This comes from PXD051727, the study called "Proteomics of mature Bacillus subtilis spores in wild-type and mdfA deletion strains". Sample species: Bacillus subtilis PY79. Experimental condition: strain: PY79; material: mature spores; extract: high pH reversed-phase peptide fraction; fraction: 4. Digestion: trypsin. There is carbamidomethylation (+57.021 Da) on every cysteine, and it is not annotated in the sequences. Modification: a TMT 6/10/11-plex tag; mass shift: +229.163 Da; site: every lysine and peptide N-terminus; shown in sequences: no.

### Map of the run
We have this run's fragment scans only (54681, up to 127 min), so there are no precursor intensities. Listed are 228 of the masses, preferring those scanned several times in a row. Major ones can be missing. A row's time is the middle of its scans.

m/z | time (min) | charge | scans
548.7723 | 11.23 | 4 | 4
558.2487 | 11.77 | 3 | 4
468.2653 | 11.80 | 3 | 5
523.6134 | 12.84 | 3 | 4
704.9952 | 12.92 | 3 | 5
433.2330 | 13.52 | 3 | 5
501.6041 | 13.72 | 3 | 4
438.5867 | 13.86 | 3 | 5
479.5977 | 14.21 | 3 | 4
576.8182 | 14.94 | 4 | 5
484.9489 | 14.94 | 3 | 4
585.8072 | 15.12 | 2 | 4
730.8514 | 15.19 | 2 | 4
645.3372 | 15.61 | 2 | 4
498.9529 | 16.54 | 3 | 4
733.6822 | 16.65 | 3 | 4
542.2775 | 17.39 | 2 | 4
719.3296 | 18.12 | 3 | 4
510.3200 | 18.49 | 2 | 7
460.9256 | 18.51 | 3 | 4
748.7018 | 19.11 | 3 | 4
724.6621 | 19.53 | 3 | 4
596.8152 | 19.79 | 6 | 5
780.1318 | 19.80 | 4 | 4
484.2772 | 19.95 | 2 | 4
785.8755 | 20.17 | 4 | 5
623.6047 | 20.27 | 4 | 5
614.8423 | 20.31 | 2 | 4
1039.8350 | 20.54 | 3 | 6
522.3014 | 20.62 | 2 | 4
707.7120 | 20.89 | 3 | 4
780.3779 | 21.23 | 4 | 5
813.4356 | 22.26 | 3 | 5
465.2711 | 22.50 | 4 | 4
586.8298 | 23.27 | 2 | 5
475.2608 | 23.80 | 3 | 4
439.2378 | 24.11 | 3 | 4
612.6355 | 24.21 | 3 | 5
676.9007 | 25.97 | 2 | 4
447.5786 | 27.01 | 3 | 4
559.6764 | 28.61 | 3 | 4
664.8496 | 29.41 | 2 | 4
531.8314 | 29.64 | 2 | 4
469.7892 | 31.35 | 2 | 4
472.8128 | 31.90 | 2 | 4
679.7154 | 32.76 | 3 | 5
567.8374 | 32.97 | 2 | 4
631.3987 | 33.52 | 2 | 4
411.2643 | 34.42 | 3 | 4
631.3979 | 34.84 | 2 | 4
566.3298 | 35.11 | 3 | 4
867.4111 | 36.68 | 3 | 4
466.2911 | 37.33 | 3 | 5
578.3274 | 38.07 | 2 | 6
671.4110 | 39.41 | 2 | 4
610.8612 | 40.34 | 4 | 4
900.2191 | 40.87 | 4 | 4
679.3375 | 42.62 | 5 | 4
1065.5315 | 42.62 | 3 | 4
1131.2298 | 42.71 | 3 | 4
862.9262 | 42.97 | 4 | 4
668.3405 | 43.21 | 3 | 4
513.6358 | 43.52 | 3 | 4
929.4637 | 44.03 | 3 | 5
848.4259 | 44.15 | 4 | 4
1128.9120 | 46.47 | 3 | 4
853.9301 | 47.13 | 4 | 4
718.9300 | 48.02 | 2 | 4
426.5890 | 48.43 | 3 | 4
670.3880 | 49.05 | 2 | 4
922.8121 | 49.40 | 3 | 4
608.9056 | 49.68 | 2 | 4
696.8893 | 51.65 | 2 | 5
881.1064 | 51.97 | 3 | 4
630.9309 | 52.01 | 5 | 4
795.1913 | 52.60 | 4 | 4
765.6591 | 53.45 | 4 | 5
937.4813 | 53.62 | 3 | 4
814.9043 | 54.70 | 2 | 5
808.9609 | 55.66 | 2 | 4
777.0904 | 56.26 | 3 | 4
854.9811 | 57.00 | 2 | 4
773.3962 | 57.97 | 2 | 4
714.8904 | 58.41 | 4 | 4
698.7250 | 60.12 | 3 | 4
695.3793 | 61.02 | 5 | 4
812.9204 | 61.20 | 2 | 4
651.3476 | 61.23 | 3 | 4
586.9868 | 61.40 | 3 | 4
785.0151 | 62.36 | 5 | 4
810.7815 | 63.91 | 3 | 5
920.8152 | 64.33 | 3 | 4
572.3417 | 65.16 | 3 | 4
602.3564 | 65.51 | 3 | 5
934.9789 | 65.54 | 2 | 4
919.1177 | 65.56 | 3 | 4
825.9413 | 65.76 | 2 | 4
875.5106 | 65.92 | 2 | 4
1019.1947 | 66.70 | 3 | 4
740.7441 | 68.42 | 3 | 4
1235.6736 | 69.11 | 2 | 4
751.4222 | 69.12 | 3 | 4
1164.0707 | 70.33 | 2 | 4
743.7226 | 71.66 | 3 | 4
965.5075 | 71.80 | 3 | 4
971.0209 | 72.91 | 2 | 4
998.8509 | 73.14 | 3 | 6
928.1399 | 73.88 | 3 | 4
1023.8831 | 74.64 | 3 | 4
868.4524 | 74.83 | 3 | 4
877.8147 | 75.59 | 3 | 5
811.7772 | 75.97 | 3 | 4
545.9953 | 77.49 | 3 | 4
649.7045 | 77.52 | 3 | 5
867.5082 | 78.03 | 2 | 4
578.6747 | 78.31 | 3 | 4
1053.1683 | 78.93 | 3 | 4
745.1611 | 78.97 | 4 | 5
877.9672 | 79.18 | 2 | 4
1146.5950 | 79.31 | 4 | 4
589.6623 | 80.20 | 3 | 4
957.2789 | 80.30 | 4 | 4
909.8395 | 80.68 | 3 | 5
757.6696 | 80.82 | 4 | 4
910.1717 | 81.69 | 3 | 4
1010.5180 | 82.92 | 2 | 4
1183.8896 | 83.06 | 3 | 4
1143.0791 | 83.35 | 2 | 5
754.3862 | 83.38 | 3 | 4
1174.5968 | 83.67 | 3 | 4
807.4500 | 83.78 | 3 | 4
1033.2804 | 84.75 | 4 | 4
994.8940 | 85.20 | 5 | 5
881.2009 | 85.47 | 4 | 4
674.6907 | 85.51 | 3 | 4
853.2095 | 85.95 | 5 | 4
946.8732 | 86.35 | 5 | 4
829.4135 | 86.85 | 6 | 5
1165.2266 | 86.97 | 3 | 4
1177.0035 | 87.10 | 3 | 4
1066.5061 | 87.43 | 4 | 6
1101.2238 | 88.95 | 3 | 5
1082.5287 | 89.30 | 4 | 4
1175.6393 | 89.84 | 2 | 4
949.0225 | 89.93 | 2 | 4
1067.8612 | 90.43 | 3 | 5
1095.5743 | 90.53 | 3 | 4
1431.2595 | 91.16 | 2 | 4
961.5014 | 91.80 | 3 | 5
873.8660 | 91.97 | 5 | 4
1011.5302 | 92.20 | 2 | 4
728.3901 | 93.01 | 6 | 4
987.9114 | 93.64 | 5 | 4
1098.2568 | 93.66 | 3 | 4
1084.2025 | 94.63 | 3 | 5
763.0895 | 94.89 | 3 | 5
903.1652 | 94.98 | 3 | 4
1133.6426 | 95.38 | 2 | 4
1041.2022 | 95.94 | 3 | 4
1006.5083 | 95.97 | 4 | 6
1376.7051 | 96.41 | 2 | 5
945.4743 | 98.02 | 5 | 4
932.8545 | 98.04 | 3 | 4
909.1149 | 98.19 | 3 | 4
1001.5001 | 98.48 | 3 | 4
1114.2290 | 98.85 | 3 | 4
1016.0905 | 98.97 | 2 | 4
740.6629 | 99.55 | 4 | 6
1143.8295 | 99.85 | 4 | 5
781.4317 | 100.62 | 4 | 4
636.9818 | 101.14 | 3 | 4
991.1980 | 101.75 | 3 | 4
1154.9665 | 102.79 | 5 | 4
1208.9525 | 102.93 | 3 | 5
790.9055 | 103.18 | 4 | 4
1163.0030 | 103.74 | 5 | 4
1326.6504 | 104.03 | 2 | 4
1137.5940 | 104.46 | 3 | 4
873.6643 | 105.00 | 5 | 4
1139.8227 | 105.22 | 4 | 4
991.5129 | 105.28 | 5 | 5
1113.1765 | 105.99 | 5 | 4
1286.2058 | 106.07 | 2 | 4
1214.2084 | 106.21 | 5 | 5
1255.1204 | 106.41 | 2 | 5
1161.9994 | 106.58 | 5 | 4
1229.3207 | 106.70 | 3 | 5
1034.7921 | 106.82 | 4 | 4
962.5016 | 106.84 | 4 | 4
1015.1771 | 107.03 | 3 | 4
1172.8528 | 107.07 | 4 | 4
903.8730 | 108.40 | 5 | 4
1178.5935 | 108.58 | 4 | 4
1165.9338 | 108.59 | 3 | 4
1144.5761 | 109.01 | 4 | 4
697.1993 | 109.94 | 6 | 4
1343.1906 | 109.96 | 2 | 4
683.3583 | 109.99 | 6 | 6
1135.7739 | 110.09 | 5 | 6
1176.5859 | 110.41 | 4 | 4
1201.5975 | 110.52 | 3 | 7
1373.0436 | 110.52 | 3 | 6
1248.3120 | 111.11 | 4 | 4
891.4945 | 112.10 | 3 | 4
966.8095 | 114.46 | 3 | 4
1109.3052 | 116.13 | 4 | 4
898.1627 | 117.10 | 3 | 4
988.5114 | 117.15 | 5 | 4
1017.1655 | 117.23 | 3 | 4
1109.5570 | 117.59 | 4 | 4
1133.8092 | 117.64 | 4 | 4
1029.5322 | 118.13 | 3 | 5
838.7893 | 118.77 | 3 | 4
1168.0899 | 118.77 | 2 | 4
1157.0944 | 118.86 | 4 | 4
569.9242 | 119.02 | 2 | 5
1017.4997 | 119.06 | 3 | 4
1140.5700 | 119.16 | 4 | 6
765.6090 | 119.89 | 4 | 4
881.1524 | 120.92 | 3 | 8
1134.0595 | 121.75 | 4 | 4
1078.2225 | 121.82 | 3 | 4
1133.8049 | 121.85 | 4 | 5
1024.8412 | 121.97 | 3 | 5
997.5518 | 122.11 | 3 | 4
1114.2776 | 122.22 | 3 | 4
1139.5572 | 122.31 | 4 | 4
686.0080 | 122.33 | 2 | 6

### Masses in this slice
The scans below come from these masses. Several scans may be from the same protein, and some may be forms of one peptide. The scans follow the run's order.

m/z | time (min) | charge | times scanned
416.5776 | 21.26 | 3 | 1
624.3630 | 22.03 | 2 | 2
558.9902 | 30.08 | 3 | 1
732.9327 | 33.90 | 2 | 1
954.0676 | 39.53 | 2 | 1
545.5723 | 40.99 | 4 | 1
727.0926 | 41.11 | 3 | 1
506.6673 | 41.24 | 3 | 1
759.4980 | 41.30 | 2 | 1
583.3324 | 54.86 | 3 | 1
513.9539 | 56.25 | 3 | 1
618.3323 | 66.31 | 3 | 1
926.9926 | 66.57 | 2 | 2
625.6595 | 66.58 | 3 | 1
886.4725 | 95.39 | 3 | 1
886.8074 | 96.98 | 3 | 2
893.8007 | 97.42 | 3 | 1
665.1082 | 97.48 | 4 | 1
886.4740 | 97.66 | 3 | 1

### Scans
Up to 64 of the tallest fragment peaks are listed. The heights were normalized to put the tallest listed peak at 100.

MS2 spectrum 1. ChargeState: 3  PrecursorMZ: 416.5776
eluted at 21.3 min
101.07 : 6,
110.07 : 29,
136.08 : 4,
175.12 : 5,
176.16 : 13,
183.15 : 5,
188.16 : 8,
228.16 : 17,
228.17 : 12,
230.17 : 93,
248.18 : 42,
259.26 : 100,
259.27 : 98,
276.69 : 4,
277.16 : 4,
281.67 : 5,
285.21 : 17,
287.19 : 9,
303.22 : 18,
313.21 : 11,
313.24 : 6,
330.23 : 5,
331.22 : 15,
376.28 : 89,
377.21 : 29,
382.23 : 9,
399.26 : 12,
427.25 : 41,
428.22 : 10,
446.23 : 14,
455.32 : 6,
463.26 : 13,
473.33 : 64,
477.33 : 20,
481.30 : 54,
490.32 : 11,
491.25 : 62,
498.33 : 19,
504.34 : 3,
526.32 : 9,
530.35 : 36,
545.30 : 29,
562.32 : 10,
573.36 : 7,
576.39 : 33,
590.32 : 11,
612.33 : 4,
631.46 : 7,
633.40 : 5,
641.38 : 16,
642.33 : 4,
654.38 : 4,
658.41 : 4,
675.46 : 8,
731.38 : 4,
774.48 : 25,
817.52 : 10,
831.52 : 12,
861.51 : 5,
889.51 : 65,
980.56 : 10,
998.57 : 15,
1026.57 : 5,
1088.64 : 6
Match: M(ox)NVQGPK
Confidence: confident, 99%
Protein: Uncharacterized zinc protease YmfH (ymfH, O31766)
Explained peaks: 101.07 Imm-Q; 230.17 intact tag; 376.28 y1; 377.21 b1; 427.25 b2-CH4SO; 455.32 y2-H2O; 463.26 a2; 473.33 y2; 491.25 b2; 526.32 b3-CH4SO; 530.35 y3; 562.32 a3; 590.32 b3; 641.38 y4-NH3; 654.38 b4-CH4SO; 658.41 y4

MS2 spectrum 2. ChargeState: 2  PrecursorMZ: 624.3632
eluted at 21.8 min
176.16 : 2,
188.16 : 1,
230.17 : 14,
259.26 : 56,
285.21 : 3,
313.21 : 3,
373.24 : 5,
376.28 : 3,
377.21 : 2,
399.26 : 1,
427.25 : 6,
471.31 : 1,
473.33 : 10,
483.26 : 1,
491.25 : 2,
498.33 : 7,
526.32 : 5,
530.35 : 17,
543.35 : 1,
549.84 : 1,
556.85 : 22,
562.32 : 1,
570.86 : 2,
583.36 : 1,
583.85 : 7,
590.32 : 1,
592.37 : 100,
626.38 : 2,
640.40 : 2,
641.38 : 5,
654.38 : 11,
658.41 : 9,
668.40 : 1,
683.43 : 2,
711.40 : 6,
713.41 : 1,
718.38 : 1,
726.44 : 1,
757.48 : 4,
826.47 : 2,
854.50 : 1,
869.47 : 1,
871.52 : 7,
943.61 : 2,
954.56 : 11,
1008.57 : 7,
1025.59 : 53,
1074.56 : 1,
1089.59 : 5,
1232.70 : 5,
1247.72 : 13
Same neutral mass as scan 1, in a different charge state. The peaks in common include that scan's b1, b2, b3, y1, y2, y3 and y4.
Match: M(ox)NVQGPK
Confidence: fairly confident, 90%
Protein: Uncharacterized zinc protease YmfH (ymfH, O31766)
Explained peaks: 230.17 intact tag; 376.28 y1; 377.21 b1; 427.25 b2-CH4SO; 473.33 y2; 491.25 b2; 526.32 b3-CH4SO; 530.35 y3; 562.32 a3; 590.32 b3; 592.37 precursor-CH4SO 2+; 640.40 y4-H2O; 641.38 y4-NH3; 654.38 b4-CH4SO; 658.41 y4; 711.40 b5-CH4SO; 718.38 b4; 757.48 y5; 854.50 y6-NH3; 871.52 y6; 1247.72 precursor

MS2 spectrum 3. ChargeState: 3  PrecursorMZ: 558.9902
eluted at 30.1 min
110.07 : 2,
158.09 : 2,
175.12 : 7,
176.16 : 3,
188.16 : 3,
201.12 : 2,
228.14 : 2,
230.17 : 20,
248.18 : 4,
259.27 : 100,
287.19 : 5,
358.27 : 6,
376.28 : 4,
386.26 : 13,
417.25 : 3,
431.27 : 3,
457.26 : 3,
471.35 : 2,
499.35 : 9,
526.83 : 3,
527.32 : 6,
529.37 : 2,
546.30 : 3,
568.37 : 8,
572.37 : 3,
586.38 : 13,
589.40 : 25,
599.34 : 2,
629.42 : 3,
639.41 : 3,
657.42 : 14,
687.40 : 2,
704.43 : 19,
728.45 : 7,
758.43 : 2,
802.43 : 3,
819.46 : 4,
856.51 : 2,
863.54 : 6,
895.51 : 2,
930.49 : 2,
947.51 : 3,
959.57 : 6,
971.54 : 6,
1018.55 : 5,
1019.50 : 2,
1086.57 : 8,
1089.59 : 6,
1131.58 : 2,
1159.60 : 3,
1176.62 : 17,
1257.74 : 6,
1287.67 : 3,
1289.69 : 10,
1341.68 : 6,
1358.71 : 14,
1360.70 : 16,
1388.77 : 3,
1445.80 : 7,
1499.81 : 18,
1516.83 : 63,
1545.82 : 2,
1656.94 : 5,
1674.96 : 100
Match: GVISAAQDDKGR
Confidence: confident, 99%
Protein: Ribosomal large subunit pseudouridine synthase B (rluB, P35159)
Explained peaks: 158.09 y1-NH3; 175.12 y1; 230.17 intact tag; 287.19 b1; 358.27 a2; 386.26 b2; 471.35 a3; 499.35 b3; 568.37 b4-H2O; 572.37 y3-NH3; 586.38 b4; 589.40 y3; 629.42 a5; 639.41 b5-H2O; 657.42 b5; 687.40 y4-NH3; 704.43 y4; 728.45 b6; 802.43 y5-NH3; 819.46 y5; 856.51 b7; 930.49 y6-NH3; 947.51 y6; 971.54 b8; 1018.55 y7; 1086.57 b9; 1089.59 y8; 1159.60 y9-NH3; 1176.62 y9; 1388.77 y11; 1674.96 precursor

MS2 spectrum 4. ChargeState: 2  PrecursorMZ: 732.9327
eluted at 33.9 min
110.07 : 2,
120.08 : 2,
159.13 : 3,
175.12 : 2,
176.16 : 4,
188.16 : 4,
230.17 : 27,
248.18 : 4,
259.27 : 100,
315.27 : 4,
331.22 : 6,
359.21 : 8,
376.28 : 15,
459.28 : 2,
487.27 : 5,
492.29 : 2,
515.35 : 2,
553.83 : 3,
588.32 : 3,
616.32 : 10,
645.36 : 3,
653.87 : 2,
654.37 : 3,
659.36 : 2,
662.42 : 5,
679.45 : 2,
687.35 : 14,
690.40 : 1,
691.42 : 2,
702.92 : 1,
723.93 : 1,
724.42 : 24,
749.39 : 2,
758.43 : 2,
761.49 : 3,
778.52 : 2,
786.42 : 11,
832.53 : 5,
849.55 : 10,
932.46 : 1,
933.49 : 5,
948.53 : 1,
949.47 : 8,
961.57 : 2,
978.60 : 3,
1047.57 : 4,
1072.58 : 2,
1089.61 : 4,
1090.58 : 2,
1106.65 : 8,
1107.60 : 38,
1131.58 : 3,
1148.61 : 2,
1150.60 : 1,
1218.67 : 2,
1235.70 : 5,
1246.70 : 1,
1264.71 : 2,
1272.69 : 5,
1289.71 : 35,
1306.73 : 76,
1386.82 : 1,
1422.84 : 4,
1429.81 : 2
Match: EQEAVFRK
Confidence: confident, 99%
Protein: Uncharacterized zinc protease YmfH (ymfH, O31766)
Explained peaks: 120.08 Imm-F; 230.17 intact tag; 331.22 a1; 359.21 b1; 376.28 y1; 459.28 a2; 487.27 b2; 515.35 y2-NH3; 553.83 y7 2+; 588.32 a3; 616.32 b3; 659.36 a4; 662.42 y3-NH3; 679.45 y3; 687.35 b4; 723.93 precursor-H2O 2+; 724.42 precursor-NH3 2+; 758.43 a5; 761.49 y4-NH3; 778.52 y4; 786.42 b5; 832.53 y5-NH3; 849.55 y5; 933.49 b6; 961.57 y6-NH3; 978.60 y6; 1106.65 y7

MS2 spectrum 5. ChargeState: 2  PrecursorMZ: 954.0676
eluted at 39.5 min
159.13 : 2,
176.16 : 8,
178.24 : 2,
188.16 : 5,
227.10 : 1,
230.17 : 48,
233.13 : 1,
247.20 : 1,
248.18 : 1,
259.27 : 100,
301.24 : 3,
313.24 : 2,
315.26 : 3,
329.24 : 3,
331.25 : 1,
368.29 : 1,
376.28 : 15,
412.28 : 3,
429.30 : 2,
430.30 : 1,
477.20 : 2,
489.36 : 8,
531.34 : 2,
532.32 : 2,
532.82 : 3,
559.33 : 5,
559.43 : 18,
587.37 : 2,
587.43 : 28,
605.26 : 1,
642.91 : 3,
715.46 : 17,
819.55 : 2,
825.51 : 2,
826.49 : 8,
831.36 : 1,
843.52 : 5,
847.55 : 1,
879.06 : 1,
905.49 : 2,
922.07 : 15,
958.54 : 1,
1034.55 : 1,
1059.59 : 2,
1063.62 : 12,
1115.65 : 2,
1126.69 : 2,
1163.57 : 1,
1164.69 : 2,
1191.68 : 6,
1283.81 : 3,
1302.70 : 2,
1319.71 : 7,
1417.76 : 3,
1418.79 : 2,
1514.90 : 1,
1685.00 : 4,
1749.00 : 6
Match: KPYTDQPEIK selected as M+1
Confidence: confident, 99%
Protein: Uncharacterized zinc protease YmfH (ymfH, O31766)
Explained peaks: 230.17 intact tag; 376.28 y1; 477.20 int(PYTD); 489.36 y2; 532.32 b5 2+; 532.82 b5 2+ iso1; 559.43 a1; 587.43 b1; 605.26 int(PYTDQ); 715.46 y4; 819.55 a3; 825.51 y5-H2O; 826.49 y5-NH3; 843.52 y5; 847.55 b3; 958.54 y6; 1059.59 y7; 1063.62 b5; 1191.68 b6; 1319.71 y9; 1417.76 b8

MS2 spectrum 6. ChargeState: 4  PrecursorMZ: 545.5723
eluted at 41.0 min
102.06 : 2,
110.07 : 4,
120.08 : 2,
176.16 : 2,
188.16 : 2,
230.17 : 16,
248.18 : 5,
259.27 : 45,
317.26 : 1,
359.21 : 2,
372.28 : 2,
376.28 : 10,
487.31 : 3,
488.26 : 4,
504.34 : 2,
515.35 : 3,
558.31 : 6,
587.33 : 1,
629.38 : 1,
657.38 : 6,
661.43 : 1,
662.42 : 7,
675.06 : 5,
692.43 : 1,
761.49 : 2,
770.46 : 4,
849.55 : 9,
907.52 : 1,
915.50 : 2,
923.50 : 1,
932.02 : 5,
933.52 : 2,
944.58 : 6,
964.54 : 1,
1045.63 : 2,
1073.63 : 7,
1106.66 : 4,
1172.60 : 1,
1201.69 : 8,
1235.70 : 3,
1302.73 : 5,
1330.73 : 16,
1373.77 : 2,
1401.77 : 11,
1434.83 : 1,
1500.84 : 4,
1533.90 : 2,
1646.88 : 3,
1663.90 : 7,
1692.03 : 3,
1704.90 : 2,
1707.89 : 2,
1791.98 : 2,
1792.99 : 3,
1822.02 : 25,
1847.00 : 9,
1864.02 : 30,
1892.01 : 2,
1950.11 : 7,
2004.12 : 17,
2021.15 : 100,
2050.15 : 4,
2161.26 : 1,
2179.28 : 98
Relative to scan 4, this peptide measures about 714.41 Da heavier. The peaks in common include that scan's b1, y1, y5 and y7. Shifted by that mass: that scan's b2 to 1201.69 (b6 here), b3 to 1330.73 (b7 here), b4 to 1401.77 (b8 here), b5 to 1500.84 (b9 here).
Match: EEVKEQEAVFRK
Confidence: confident, 99%
Protein: Uncharacterized zinc protease YmfH (ymfH, O31766)
Explained peaks: 102.06 Imm-E; 120.08 Imm-F; 230.17 intact tag; 359.21 b1; 376.28 y1; 488.26 b2; 515.35 y2-NH3; 587.33 b3; 662.42 y3-NH3; 761.49 y4-NH3; 849.55 y5; 944.58 b4; 1045.63 a5; 1073.63 b5; 1106.66 y7; 1201.69 b6; 1235.70 y8; 1302.73 a7; 1330.73 b7; 1373.77 a8; 1401.77 b8; 1500.84 b9; 1692.03 y10; 2179.28 precursor

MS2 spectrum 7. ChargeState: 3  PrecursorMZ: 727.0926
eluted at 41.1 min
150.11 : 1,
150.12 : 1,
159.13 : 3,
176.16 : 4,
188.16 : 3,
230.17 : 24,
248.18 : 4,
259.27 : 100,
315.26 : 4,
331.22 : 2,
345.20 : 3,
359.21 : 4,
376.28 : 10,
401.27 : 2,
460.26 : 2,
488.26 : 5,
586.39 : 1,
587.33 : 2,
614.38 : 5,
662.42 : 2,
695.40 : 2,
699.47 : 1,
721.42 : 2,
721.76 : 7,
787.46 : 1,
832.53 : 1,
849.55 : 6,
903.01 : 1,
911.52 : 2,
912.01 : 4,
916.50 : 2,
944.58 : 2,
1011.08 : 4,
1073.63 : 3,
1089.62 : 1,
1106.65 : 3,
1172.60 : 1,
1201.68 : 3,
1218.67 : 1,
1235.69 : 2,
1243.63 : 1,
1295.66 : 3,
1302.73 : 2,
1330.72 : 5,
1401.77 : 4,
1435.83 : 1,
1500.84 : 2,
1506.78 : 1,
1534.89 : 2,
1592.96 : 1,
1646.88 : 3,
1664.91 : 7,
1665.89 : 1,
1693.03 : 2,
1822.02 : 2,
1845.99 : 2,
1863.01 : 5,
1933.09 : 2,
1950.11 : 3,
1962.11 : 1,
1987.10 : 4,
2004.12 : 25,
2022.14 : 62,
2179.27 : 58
Same neutral mass as scan 6, in a different charge state and at about the same time. Shared peaks include that scan's b6, b7, b8, b9, y1, y5, y7 and y8.
Match: EEVKEQEAVFRK
Confidence: fairly confident, 90%
Protein: Uncharacterized zinc protease YmfH (ymfH, O31766)
Explained peaks: 230.17 intact tag; 331.22 a1; 359.21 b1; 376.28 y1; 460.26 a2; 488.26 b2; 587.33 b3; 662.42 y3-NH3; 721.42 precursor-NH3 3+; 832.53 y5-NH3; 849.55 y5; 944.58 b4; 1073.63 b5; 1089.62 y7-NH3; 1106.65 y7; 1201.68 b6; 1218.67 y8-NH3; 1235.69 y8; 1302.73 a7; 1330.72 b7; 1401.77 b8; 1500.84 b9; 1592.96 y9; 2179.27 precursor

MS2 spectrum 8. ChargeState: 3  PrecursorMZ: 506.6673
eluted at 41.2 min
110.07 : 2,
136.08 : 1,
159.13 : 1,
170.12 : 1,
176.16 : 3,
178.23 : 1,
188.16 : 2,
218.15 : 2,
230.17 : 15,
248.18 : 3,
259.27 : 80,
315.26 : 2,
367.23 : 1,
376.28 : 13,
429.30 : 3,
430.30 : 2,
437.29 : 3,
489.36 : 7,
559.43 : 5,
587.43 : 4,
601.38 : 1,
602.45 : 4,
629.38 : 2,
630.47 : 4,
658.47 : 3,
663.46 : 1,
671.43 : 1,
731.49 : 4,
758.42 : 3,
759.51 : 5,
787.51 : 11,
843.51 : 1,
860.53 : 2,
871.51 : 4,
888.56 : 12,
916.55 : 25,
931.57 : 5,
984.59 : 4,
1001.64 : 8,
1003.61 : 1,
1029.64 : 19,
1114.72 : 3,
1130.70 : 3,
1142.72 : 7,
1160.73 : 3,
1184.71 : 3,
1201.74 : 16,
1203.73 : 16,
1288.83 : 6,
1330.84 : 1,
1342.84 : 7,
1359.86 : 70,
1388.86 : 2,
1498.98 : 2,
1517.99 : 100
Match: KAEELIK
Confidence: fairly confident, 95%
Protein: Ribosomal large subunit pseudouridine synthase B (rluB, P35159)
Explained peaks: 230.17 intact tag; 376.28 y1; 489.36 y2; 559.43 a1; 587.43 b1; 602.45 y3; 630.47 a2; 658.47 b2; 731.49 y4; 759.51 a3; 787.51 b3; 843.51 y5-NH3; 860.53 y5; 888.56 a4; 916.55 b4; 931.57 y6; 1001.64 a5; 1029.64 b5; 1142.72 b6; 1517.99 precursor

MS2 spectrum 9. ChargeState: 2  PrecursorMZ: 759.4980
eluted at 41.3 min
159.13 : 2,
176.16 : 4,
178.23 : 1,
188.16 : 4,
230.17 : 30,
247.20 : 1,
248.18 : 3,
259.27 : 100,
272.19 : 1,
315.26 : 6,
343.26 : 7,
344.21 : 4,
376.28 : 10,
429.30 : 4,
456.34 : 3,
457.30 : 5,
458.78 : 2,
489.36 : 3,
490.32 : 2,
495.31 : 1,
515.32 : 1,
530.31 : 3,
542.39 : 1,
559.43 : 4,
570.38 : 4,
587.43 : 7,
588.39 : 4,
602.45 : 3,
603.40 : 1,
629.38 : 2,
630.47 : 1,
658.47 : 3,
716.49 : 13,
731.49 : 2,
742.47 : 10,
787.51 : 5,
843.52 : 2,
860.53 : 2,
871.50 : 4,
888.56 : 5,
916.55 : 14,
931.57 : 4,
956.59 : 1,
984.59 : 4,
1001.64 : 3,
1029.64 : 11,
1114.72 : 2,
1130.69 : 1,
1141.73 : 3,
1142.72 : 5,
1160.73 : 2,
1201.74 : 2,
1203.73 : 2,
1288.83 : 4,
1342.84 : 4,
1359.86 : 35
The same neutral mass as scan 8, in a different charge state and at about the same time. Shared peaks include scan 8's b5, b6, y1, y2, y3, y4, y5 and y6.
Match: KAEELIK
Confidence: fairly confident, 95%
Protein: Ribosomal large subunit pseudouridine synthase B (rluB, P35159)
Explained peaks: 230.17 intact tag; 376.28 y1; 458.78 b4 2+; 489.36 y2; 515.32 b5 2+; 559.43 a1; 587.43 b1; 602.45 y3; 630.47 a2; 658.47 b2; 731.49 y4; 787.51 b3; 860.53 y5; 888.56 a4; 916.55 b4; 931.57 y6; 1001.64 a5; 1029.64 b5; 1114.72 a6; 1142.72 b6

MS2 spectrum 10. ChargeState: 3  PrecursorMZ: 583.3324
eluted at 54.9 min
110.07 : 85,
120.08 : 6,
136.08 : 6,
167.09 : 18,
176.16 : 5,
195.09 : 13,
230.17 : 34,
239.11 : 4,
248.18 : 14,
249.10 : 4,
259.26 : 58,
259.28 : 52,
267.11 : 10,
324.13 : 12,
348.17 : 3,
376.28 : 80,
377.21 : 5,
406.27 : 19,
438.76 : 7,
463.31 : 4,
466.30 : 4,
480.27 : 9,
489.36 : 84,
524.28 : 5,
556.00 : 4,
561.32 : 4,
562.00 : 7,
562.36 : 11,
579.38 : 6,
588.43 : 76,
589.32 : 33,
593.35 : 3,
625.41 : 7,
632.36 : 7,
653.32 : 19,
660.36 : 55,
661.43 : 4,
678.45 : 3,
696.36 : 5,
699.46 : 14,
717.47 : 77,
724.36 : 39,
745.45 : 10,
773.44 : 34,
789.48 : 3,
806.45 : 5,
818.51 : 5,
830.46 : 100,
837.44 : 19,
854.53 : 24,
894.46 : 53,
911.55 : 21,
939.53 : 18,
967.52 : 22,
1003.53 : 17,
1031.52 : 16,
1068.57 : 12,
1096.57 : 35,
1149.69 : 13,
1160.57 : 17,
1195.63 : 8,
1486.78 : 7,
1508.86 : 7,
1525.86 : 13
Match: M(ox)FEAIGHEVIK
Confidence: confident, 99%
Protein: Ribosomal large subunit pseudouridine synthase B (rluB, P35159)
Explained peaks: 110.07 Imm-H; 120.08 Imm-F; 167.09 int(GH-CO); 195.09 int(GH); 230.17 intact tag; 239.11 int(HE-CO); 249.10 int(HE-H2O); 267.11 int(HE); 324.13 int(GHE); 376.28 y1; 377.21 b1; 489.36 y2; 524.28 b2; 562.00 precursor-CH4SO 3+; 588.43 y3; 589.32 b3-CH4SO; 653.32 b3; 660.36 b4-CH4SO; 696.36 a4; 699.46 y4-H2O; 717.47 y4; 724.36 b4; 773.44 b5-CH4SO; 830.46 b6-CH4SO; 837.44 b5; 854.53 y5; 894.46 b6; 911.55 y6; 967.52 b7-CH4SO; 1003.53 a7; 1031.52 b7; 1096.57 b8-CH4SO; 1160.57 b8; 1195.63 b9-CH4SO

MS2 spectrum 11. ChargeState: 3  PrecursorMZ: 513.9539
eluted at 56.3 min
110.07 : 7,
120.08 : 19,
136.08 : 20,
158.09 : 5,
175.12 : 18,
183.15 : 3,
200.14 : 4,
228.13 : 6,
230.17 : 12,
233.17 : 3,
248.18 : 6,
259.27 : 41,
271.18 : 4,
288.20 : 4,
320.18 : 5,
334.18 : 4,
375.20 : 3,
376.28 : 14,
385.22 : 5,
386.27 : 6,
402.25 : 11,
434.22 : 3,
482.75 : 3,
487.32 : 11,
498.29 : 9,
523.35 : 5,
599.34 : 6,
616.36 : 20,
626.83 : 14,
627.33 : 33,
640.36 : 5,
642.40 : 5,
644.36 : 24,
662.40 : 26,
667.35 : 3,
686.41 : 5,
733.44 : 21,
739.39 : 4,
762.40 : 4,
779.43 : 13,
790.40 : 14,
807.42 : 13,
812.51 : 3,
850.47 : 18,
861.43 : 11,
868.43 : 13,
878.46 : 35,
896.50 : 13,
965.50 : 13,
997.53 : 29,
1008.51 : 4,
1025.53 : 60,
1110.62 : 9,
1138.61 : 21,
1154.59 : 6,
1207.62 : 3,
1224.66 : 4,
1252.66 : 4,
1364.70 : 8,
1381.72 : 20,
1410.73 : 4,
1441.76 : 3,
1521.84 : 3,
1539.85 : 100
Match: REEYAFLNLR
Confidence: confident, 99%
Protein: Ribosomal large subunit pseudouridine synthase B (rluB, P35159)
Explained peaks: 120.08 Imm-F; 136.08 Imm-Y; 158.09 y1-NH3; 175.12 y1; 200.14 int(LN-CO); 228.13 int(LN); 230.17 intact tag; 271.18 y2-NH3; 288.20 y2; 375.20 int(FLN); 385.22 y3-NH3; 386.27 b1; 402.25 y3; 487.32 a2; 498.29 b2-NH3; 616.36 a3; 626.83 b8 2+; 627.33 b3-NH3; 644.36 b3; 662.40 y5; 733.44 y6; 779.43 a4; 790.40 b4-NH3; 807.42 b4; 850.47 a5; 861.43 b5-NH3; 878.46 b5; 896.50 y7; 997.53 a6; 1008.51 b6-NH3; 1025.53 b6; 1110.62 a7; 1138.61 b7; 1154.59 y9; 1224.66 a8; 1252.66 b8; 1539.85 precursor

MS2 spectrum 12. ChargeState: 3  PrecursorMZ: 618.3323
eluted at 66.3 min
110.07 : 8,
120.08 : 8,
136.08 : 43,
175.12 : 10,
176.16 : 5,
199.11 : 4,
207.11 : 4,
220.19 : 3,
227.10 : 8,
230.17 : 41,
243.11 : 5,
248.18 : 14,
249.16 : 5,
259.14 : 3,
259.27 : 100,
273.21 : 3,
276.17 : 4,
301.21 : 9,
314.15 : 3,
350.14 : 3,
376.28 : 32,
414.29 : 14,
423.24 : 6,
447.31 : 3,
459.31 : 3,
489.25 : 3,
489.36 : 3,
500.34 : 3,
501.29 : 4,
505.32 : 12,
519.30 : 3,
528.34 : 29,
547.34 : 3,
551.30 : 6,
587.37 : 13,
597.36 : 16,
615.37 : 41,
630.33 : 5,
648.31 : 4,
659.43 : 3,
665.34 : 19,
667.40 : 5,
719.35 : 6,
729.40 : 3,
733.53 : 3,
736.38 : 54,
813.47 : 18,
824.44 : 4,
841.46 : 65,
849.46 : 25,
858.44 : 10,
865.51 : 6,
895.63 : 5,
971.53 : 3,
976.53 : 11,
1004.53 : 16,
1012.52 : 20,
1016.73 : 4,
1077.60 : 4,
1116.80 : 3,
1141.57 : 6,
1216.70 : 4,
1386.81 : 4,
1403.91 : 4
Match: ALNSPEYIANQFTR
Confidence: confident, 99%
Protein: Uncharacterized zinc protease YmfH (ymfH, O31766)
Explained peaks: 120.08 Imm-F; 136.08 Imm-Y; 175.12 y1; 199.11 int(PE-CO); 227.10 int(PE); 230.17 intact tag; 243.11 int(NQ); 259.14 y2-NH3; 273.21 a1; 276.17 y2; 301.21 b1; 314.15 int(ANQ); 414.29 b2; 423.24 y3; 500.34 a3; 528.34 b3; 551.30 y4; 587.37 a4; 597.36 b4-H2O; 615.37 b4; 648.31 y5-NH3; 665.34 y5; 719.35 y6-NH3; 736.38 y6; 813.47 a6; 824.44 b6-NH3; 841.46 b6; 849.46 y7; 976.53 a7; 1004.53 b7; 1012.52 y8; 1141.57 y9

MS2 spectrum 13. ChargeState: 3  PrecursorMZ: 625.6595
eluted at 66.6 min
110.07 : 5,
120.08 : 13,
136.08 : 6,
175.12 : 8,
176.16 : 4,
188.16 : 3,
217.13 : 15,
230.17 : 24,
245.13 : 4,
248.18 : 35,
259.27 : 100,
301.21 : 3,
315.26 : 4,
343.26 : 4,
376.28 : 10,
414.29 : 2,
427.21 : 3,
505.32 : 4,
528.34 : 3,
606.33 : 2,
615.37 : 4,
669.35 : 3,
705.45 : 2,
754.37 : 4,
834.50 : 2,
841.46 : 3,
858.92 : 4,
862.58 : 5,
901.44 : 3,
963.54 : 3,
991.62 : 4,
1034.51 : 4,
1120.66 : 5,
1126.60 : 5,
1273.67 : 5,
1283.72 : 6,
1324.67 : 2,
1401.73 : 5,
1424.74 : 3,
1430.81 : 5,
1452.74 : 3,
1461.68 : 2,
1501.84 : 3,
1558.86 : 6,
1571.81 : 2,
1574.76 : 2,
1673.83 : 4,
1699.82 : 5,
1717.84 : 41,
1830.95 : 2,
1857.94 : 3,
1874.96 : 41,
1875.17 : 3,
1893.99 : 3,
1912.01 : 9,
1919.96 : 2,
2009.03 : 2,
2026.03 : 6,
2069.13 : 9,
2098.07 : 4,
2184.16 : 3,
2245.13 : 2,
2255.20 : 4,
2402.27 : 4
Match: unknown

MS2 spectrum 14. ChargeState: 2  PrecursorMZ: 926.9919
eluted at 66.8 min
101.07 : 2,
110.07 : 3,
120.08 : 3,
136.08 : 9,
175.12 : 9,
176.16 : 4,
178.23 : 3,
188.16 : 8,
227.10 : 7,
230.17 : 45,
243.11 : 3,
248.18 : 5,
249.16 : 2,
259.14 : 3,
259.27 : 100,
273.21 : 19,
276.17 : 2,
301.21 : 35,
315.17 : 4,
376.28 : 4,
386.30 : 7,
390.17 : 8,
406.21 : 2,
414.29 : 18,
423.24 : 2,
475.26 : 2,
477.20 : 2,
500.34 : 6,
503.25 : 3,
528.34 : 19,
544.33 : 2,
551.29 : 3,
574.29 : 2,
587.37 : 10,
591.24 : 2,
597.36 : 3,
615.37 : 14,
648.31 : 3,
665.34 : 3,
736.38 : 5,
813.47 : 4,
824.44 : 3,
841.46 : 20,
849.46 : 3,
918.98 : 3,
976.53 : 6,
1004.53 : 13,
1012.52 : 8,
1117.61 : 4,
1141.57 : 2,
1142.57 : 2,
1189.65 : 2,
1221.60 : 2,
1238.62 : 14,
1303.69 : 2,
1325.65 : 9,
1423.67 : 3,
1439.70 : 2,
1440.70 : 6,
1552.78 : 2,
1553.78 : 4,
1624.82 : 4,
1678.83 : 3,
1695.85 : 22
Same neutral mass as scan 12, in a different charge state. The peaks in common include scan 12's y2, y3, y4, y5, y6, y7, y8 and y9.
Match: ALNSPEYIANQFTR
Confidence: confident, 99%
Protein: Uncharacterized zinc protease YmfH (ymfH, O31766)
Explained peaks: 101.07 Imm-Q; 120.08 Imm-F; 136.08 Imm-Y; 175.12 y1; 227.10 int(PE); 230.17 intact tag; 243.11 int(NQ); 259.14 y2-NH3; 273.21 a1; 276.17 y2; 301.21 b1; 315.17 int(LNS); 386.30 a2; 390.17 int(PEY); 406.21 y3-NH3; 414.29 b2; 423.24 y3; 477.20 int(SPEY); 500.34 a3; 503.25 int(PEYI); 528.34 b3; 551.29 y4; 574.29 int(PEYIA); 587.37 a4; 597.36 b4-H2O; 615.37 b4; 648.31 y5-NH3; 665.34 y5; 736.38 y6; 813.47 a6; 824.44 b6-NH3; 841.46 b6; 849.46 y7; 976.53 a7; 1004.53 b7; 1012.52 y8; 1117.61 b8; 1141.57 y9; 1142.57 y9 iso1; 1221.60 y10-NH3; 1238.62 y10; 1325.65 y11; 1439.70 y12; 1552.78 y13

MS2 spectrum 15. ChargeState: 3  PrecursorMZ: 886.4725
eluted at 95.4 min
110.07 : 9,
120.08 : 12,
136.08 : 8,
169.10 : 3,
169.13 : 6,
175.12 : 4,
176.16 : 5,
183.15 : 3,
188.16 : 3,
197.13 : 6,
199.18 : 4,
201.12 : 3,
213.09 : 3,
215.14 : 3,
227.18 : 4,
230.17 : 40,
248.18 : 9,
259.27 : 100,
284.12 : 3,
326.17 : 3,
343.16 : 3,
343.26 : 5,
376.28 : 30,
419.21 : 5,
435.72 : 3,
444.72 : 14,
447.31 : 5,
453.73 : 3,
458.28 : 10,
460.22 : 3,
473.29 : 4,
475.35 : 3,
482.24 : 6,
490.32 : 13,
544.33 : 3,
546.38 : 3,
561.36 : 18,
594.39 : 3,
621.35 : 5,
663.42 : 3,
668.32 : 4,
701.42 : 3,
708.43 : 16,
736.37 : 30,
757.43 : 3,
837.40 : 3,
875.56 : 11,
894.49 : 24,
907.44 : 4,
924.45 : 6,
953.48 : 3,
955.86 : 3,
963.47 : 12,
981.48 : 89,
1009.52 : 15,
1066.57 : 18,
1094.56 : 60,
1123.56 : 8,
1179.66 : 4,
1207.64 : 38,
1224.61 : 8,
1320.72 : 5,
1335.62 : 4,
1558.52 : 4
Match: LDYDTSGLLLLTNDGEFANK
Confidence: confident, 99%
Protein: Ribosomal large subunit pseudouridine synthase B (rluB, P35159)
Explained peaks: 120.08 Imm-F; 136.08 Imm-Y; 197.13 int(LT-H2O); 199.18 int(LL-CO); 215.14 int(LT); 227.18 int(LL); 230.17 intact tag; 343.26 b1; 376.28 y1; 458.28 b2; 473.29 y2-NH3; 490.32 y2; 544.33 y3-NH3; 561.36 y3; 621.35 b3; 708.43 y4; 736.37 b4; 894.49 y6; 924.45 b6; 953.48 a7; 963.47 b7-H2O; 981.48 b7; 1009.52 y7; 1066.57 a8; 1094.56 b8; 1123.56 y8; 1207.64 b9; 1224.61 y9; 1320.72 b10

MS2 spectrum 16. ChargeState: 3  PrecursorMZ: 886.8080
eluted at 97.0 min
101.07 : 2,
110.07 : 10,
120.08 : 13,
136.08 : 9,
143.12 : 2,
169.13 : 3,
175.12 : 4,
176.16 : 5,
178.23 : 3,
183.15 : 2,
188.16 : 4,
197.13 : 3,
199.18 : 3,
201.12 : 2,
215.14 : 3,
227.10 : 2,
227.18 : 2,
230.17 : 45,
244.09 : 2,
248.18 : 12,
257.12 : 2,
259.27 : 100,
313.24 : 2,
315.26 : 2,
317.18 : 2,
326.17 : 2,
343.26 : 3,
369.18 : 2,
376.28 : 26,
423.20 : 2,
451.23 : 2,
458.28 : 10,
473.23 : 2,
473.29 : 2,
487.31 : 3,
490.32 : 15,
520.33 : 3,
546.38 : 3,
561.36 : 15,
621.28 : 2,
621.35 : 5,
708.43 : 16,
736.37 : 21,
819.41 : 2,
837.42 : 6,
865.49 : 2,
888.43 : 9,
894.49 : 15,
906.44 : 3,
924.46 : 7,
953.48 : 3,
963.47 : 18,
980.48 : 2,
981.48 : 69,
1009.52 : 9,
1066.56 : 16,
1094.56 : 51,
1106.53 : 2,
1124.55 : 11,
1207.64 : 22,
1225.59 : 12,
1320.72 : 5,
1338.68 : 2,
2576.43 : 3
Compared with scan 15, this peptide measures about 1.01 Da heavier. The peaks in common include that scan's b9, b10, y1, y2, y3, y4, y6 and y7. Shifted by that mass: that scan's y8 to 1124.55, y9 to 1225.59.
Match: LDYDTSGLLLLTN(deam)DGEFANK
Confidence: confident, 99%
Protein: Ribosomal large subunit pseudouridine synthase B (rluB, P35159)
Explained peaks: 120.08 Imm-F; 136.08 Imm-Y; 197.13 int(LT-H2O); 199.18 int(LL-CO); 215.14 int(LT); 227.18 int(LL); 230.17 intact tag; 315.26 a1; 343.26 b1; 376.28 y1; 458.28 b2; 473.29 y2-NH3; 490.32 y2; 561.36 y3; 621.35 b3; 708.43 y4; 736.37 b4; 819.41 b5-H2O; 837.42 b5; 894.49 y6; 906.44 b6-H2O; 924.46 b6; 953.48 a7; 963.47 b7-H2O; 981.48 b7; 1009.52 y7; 1066.56 a8; 1094.56 b8; 1106.53 y8-H2O; 1124.55 y8; 1207.64 b9; 1225.59 y9; 1320.72 b10; 1338.68 y10

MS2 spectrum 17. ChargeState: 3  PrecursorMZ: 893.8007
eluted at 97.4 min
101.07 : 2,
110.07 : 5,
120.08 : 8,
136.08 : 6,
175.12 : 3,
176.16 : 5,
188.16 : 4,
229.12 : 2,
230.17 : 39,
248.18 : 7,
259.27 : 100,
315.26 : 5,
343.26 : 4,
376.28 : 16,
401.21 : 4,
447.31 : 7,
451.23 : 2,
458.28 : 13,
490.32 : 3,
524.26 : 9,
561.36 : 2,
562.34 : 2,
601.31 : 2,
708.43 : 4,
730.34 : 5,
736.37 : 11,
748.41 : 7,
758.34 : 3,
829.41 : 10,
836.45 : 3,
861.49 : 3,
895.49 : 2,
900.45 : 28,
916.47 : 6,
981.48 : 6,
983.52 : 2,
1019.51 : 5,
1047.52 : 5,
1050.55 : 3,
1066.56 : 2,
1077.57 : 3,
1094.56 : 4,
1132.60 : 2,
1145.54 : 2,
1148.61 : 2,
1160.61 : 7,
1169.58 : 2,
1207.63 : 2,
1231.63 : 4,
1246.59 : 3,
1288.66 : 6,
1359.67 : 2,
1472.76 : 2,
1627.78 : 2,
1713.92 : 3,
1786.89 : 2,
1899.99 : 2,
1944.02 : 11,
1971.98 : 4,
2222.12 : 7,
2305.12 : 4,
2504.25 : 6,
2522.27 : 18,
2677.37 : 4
Against scan 15, the neutral mass is about 21.98 Da heavier. The peaks in common include that scan's b4, b7, b8, b9, y1, y2, y3 and y4. Moved by the same mass: scan 15's y6 to 916.47, y8 to 1145.54, y9 to 1246.59.
Match: LDYDTSGLLLLTNDGEFANK and a sodium ion in place of a proton (+21.982 Da), position not fixed by the fragments
Confidence: fairly confident, 90%
Protein: Ribosomal large subunit pseudouridine synthase B (rluB, P35159)
Explained peaks: 120.08 Imm-F; 136.08 Imm-Y; 230.17 intact tag; 315.26 a1; 343.26 b1; 376.28 y1; 458.28 b2; 490.32 y2; 561.36 y3; 708.43 y4; 736.37 b4; 916.47 y6; 981.48 b7; 1066.56 a8; 1094.56 b8; 1145.54 y8; 1207.63 b9; 1246.59 y9; 1359.67 y10; 1472.76 y11; 1944.02 y16; 1971.98 b16; 2222.12 y18

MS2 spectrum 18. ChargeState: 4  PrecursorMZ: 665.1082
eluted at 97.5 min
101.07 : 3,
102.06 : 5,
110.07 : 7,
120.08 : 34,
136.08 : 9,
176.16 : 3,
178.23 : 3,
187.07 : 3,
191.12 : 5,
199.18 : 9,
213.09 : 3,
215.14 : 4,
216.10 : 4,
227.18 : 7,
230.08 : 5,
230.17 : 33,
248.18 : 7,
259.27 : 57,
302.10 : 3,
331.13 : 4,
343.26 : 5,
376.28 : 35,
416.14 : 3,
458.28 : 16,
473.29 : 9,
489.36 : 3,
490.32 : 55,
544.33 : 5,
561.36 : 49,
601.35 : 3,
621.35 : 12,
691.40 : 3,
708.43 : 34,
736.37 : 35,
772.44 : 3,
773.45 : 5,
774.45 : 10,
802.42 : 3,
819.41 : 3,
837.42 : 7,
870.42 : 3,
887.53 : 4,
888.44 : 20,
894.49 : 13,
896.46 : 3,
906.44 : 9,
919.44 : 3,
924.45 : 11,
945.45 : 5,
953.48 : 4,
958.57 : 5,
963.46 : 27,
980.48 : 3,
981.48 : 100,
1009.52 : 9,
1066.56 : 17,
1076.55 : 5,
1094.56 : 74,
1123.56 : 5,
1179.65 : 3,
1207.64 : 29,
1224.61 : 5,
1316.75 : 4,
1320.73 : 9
The same neutral mass as scan 15, at another charge, but 2 min later. Recurring here: that scan's y1, y2, y3, y4, y6, y7, y8 and y9.
Match: LDYDTSGLLLLTNDGEFANK
Confidence: confident, 99%
Protein: Ribosomal large subunit pseudouridine synthase B (rluB, P35159)
Explained peaks: 102.06 Imm-E; 120.08 Imm-F; 136.08 Imm-Y; 187.07 int(GE); 199.18 int(LL-CO); 215.14 int(LT); 216.10 int(TN); 227.18 int(LL); 230.08 int(ND); 230.17 intact tag; 302.10 int(DGE); 331.13 int(TND); 343.26 b1; 376.28 y1; 416.14 int(NDGE); 458.28 b2; 473.29 y2-NH3; 490.32 y2; 544.33 y3-NH3; 561.36 y3; 621.35 b3; 691.40 y4-NH3; 708.43 y4; 736.37 b4; 819.41 b5-H2O; 837.42 b5; 894.49 y6; 896.46 a6; 906.44 b6-H2O; 924.45 b6; 953.48 a7; 963.46 b7-H2O; 981.48 b7; 1009.52 y7; 1066.56 a8; 1076.55 b8-H2O; 1094.56 b8; 1123.56 y8; 1179.65 a9; 1207.64 b9; 1224.61 y9; 1320.73 b10

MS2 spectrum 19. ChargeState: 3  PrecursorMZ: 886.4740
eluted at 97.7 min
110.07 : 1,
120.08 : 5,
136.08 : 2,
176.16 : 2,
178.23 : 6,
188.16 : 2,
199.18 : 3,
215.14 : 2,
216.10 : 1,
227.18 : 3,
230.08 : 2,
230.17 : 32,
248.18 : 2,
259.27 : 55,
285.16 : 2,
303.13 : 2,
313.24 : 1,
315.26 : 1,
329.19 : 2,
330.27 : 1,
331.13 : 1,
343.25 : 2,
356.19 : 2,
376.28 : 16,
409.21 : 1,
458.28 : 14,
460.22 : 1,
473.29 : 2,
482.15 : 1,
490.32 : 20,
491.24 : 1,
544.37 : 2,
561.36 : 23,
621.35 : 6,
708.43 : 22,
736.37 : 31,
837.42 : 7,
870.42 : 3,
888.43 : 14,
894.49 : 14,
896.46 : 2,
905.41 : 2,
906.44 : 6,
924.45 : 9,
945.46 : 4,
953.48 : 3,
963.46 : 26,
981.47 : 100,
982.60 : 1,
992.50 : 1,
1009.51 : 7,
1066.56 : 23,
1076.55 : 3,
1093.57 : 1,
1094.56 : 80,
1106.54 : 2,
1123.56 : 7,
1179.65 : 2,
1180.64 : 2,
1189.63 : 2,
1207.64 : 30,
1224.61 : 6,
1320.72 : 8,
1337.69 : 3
Same neutral mass as scan 18, at another charge and at about the same time. Recurring here: scan 18's y1, y2, y3, y4, y6, y7, y8 and y9.
Match: LDYDTSGLLLLTNDGEFANK
Confidence: confident, 99%
Protein: Ribosomal large subunit pseudouridine synthase B (rluB, P35159)
Explained peaks: 120.08 Imm-F; 136.08 Imm-Y; 199.18 int(LL-CO); 215.14 int(LT); 216.10 int(TN); 227.18 int(LL); 230.08 int(ND); 230.17 intact tag; 315.26 a1; 331.13 int(TND); 343.25 b1; 376.28 y1; 458.28 b2; 473.29 y2-NH3; 490.32 y2; 561.36 y3; 621.35 b3; 708.43 y4; 736.37 b4; 837.42 b5; 894.49 y6; 896.46 a6; 906.44 b6-H2O; 924.45 b6; 953.48 a7; 963.46 b7-H2O; 981.47 b7; 992.50 y7-NH3; 1009.51 y7; 1066.56 a8; 1076.55 b8-H2O; 1094.56 b8; 1106.54 y8-NH3; 1123.56 y8; 1179.65 a9; 1189.63 b9-H2O; 1207.64 b9; 1224.61 y9; 1320.72 b10; 1337.69 y10

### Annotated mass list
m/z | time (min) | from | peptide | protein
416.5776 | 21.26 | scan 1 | M(ox)NVQGPK | ymfH
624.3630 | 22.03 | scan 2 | M(ox)NVQGPK | ymfH
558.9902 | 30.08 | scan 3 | GVISAAQDDKGR | rluB
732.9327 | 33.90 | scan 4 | EQEAVFRK | ymfH
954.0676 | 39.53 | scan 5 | KPYTDQPEIK selected as M+1 | ymfH
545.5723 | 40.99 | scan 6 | EEVKEQEAVFRK | ymfH
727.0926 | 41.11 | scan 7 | EEVKEQEAVFRK | ymfH
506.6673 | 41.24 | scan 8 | KAEELIK | rluB
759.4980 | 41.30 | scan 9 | KAEELIK | rluB
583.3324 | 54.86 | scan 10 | M(ox)FEAIGHEVIK | rluB
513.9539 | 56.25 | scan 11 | REEYAFLNLR | rluB
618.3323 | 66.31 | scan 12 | ALNSPEYIANQFTR | ymfH
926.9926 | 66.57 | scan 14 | ALNSPEYIANQFTR | ymfH
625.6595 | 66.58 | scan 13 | no label | -
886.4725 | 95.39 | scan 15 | LDYDTSGLLLLTNDGEFANK | rluB
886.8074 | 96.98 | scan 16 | LDYDTSGLLLLTN(deam)DGEFANK | rluB
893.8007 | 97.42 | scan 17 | LDYDTSGLLLLTNDGEFANK, carrying a sodium ion in place of a proton (+21.982 Da) at an undetermined site | rluB
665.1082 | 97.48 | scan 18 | LDYDTSGLLLLTNDGEFANK | rluB
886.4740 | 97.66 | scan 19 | LDYDTSGLLLLTNDGEFANK | rluB

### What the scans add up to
- Scans 1, 2, 4, 5, 6, 7, 12 and 14: 5 peptides of Uncharacterized zinc protease YmfH (ymfH, O31766). These scans cover residues 225-234, 236-247, 253-259 and 370-383 of its 428 residues.
- Scans 3, 8, 9, 10, 11, 15, 16, 17, 18 and 19: 5 peptides of Ribosomal large subunit pseudouridine synthase B (rluB, P35159). These scans cover residues 18-24, 70-81, 101-120, 193-203 and 206-215 of its 244 residues.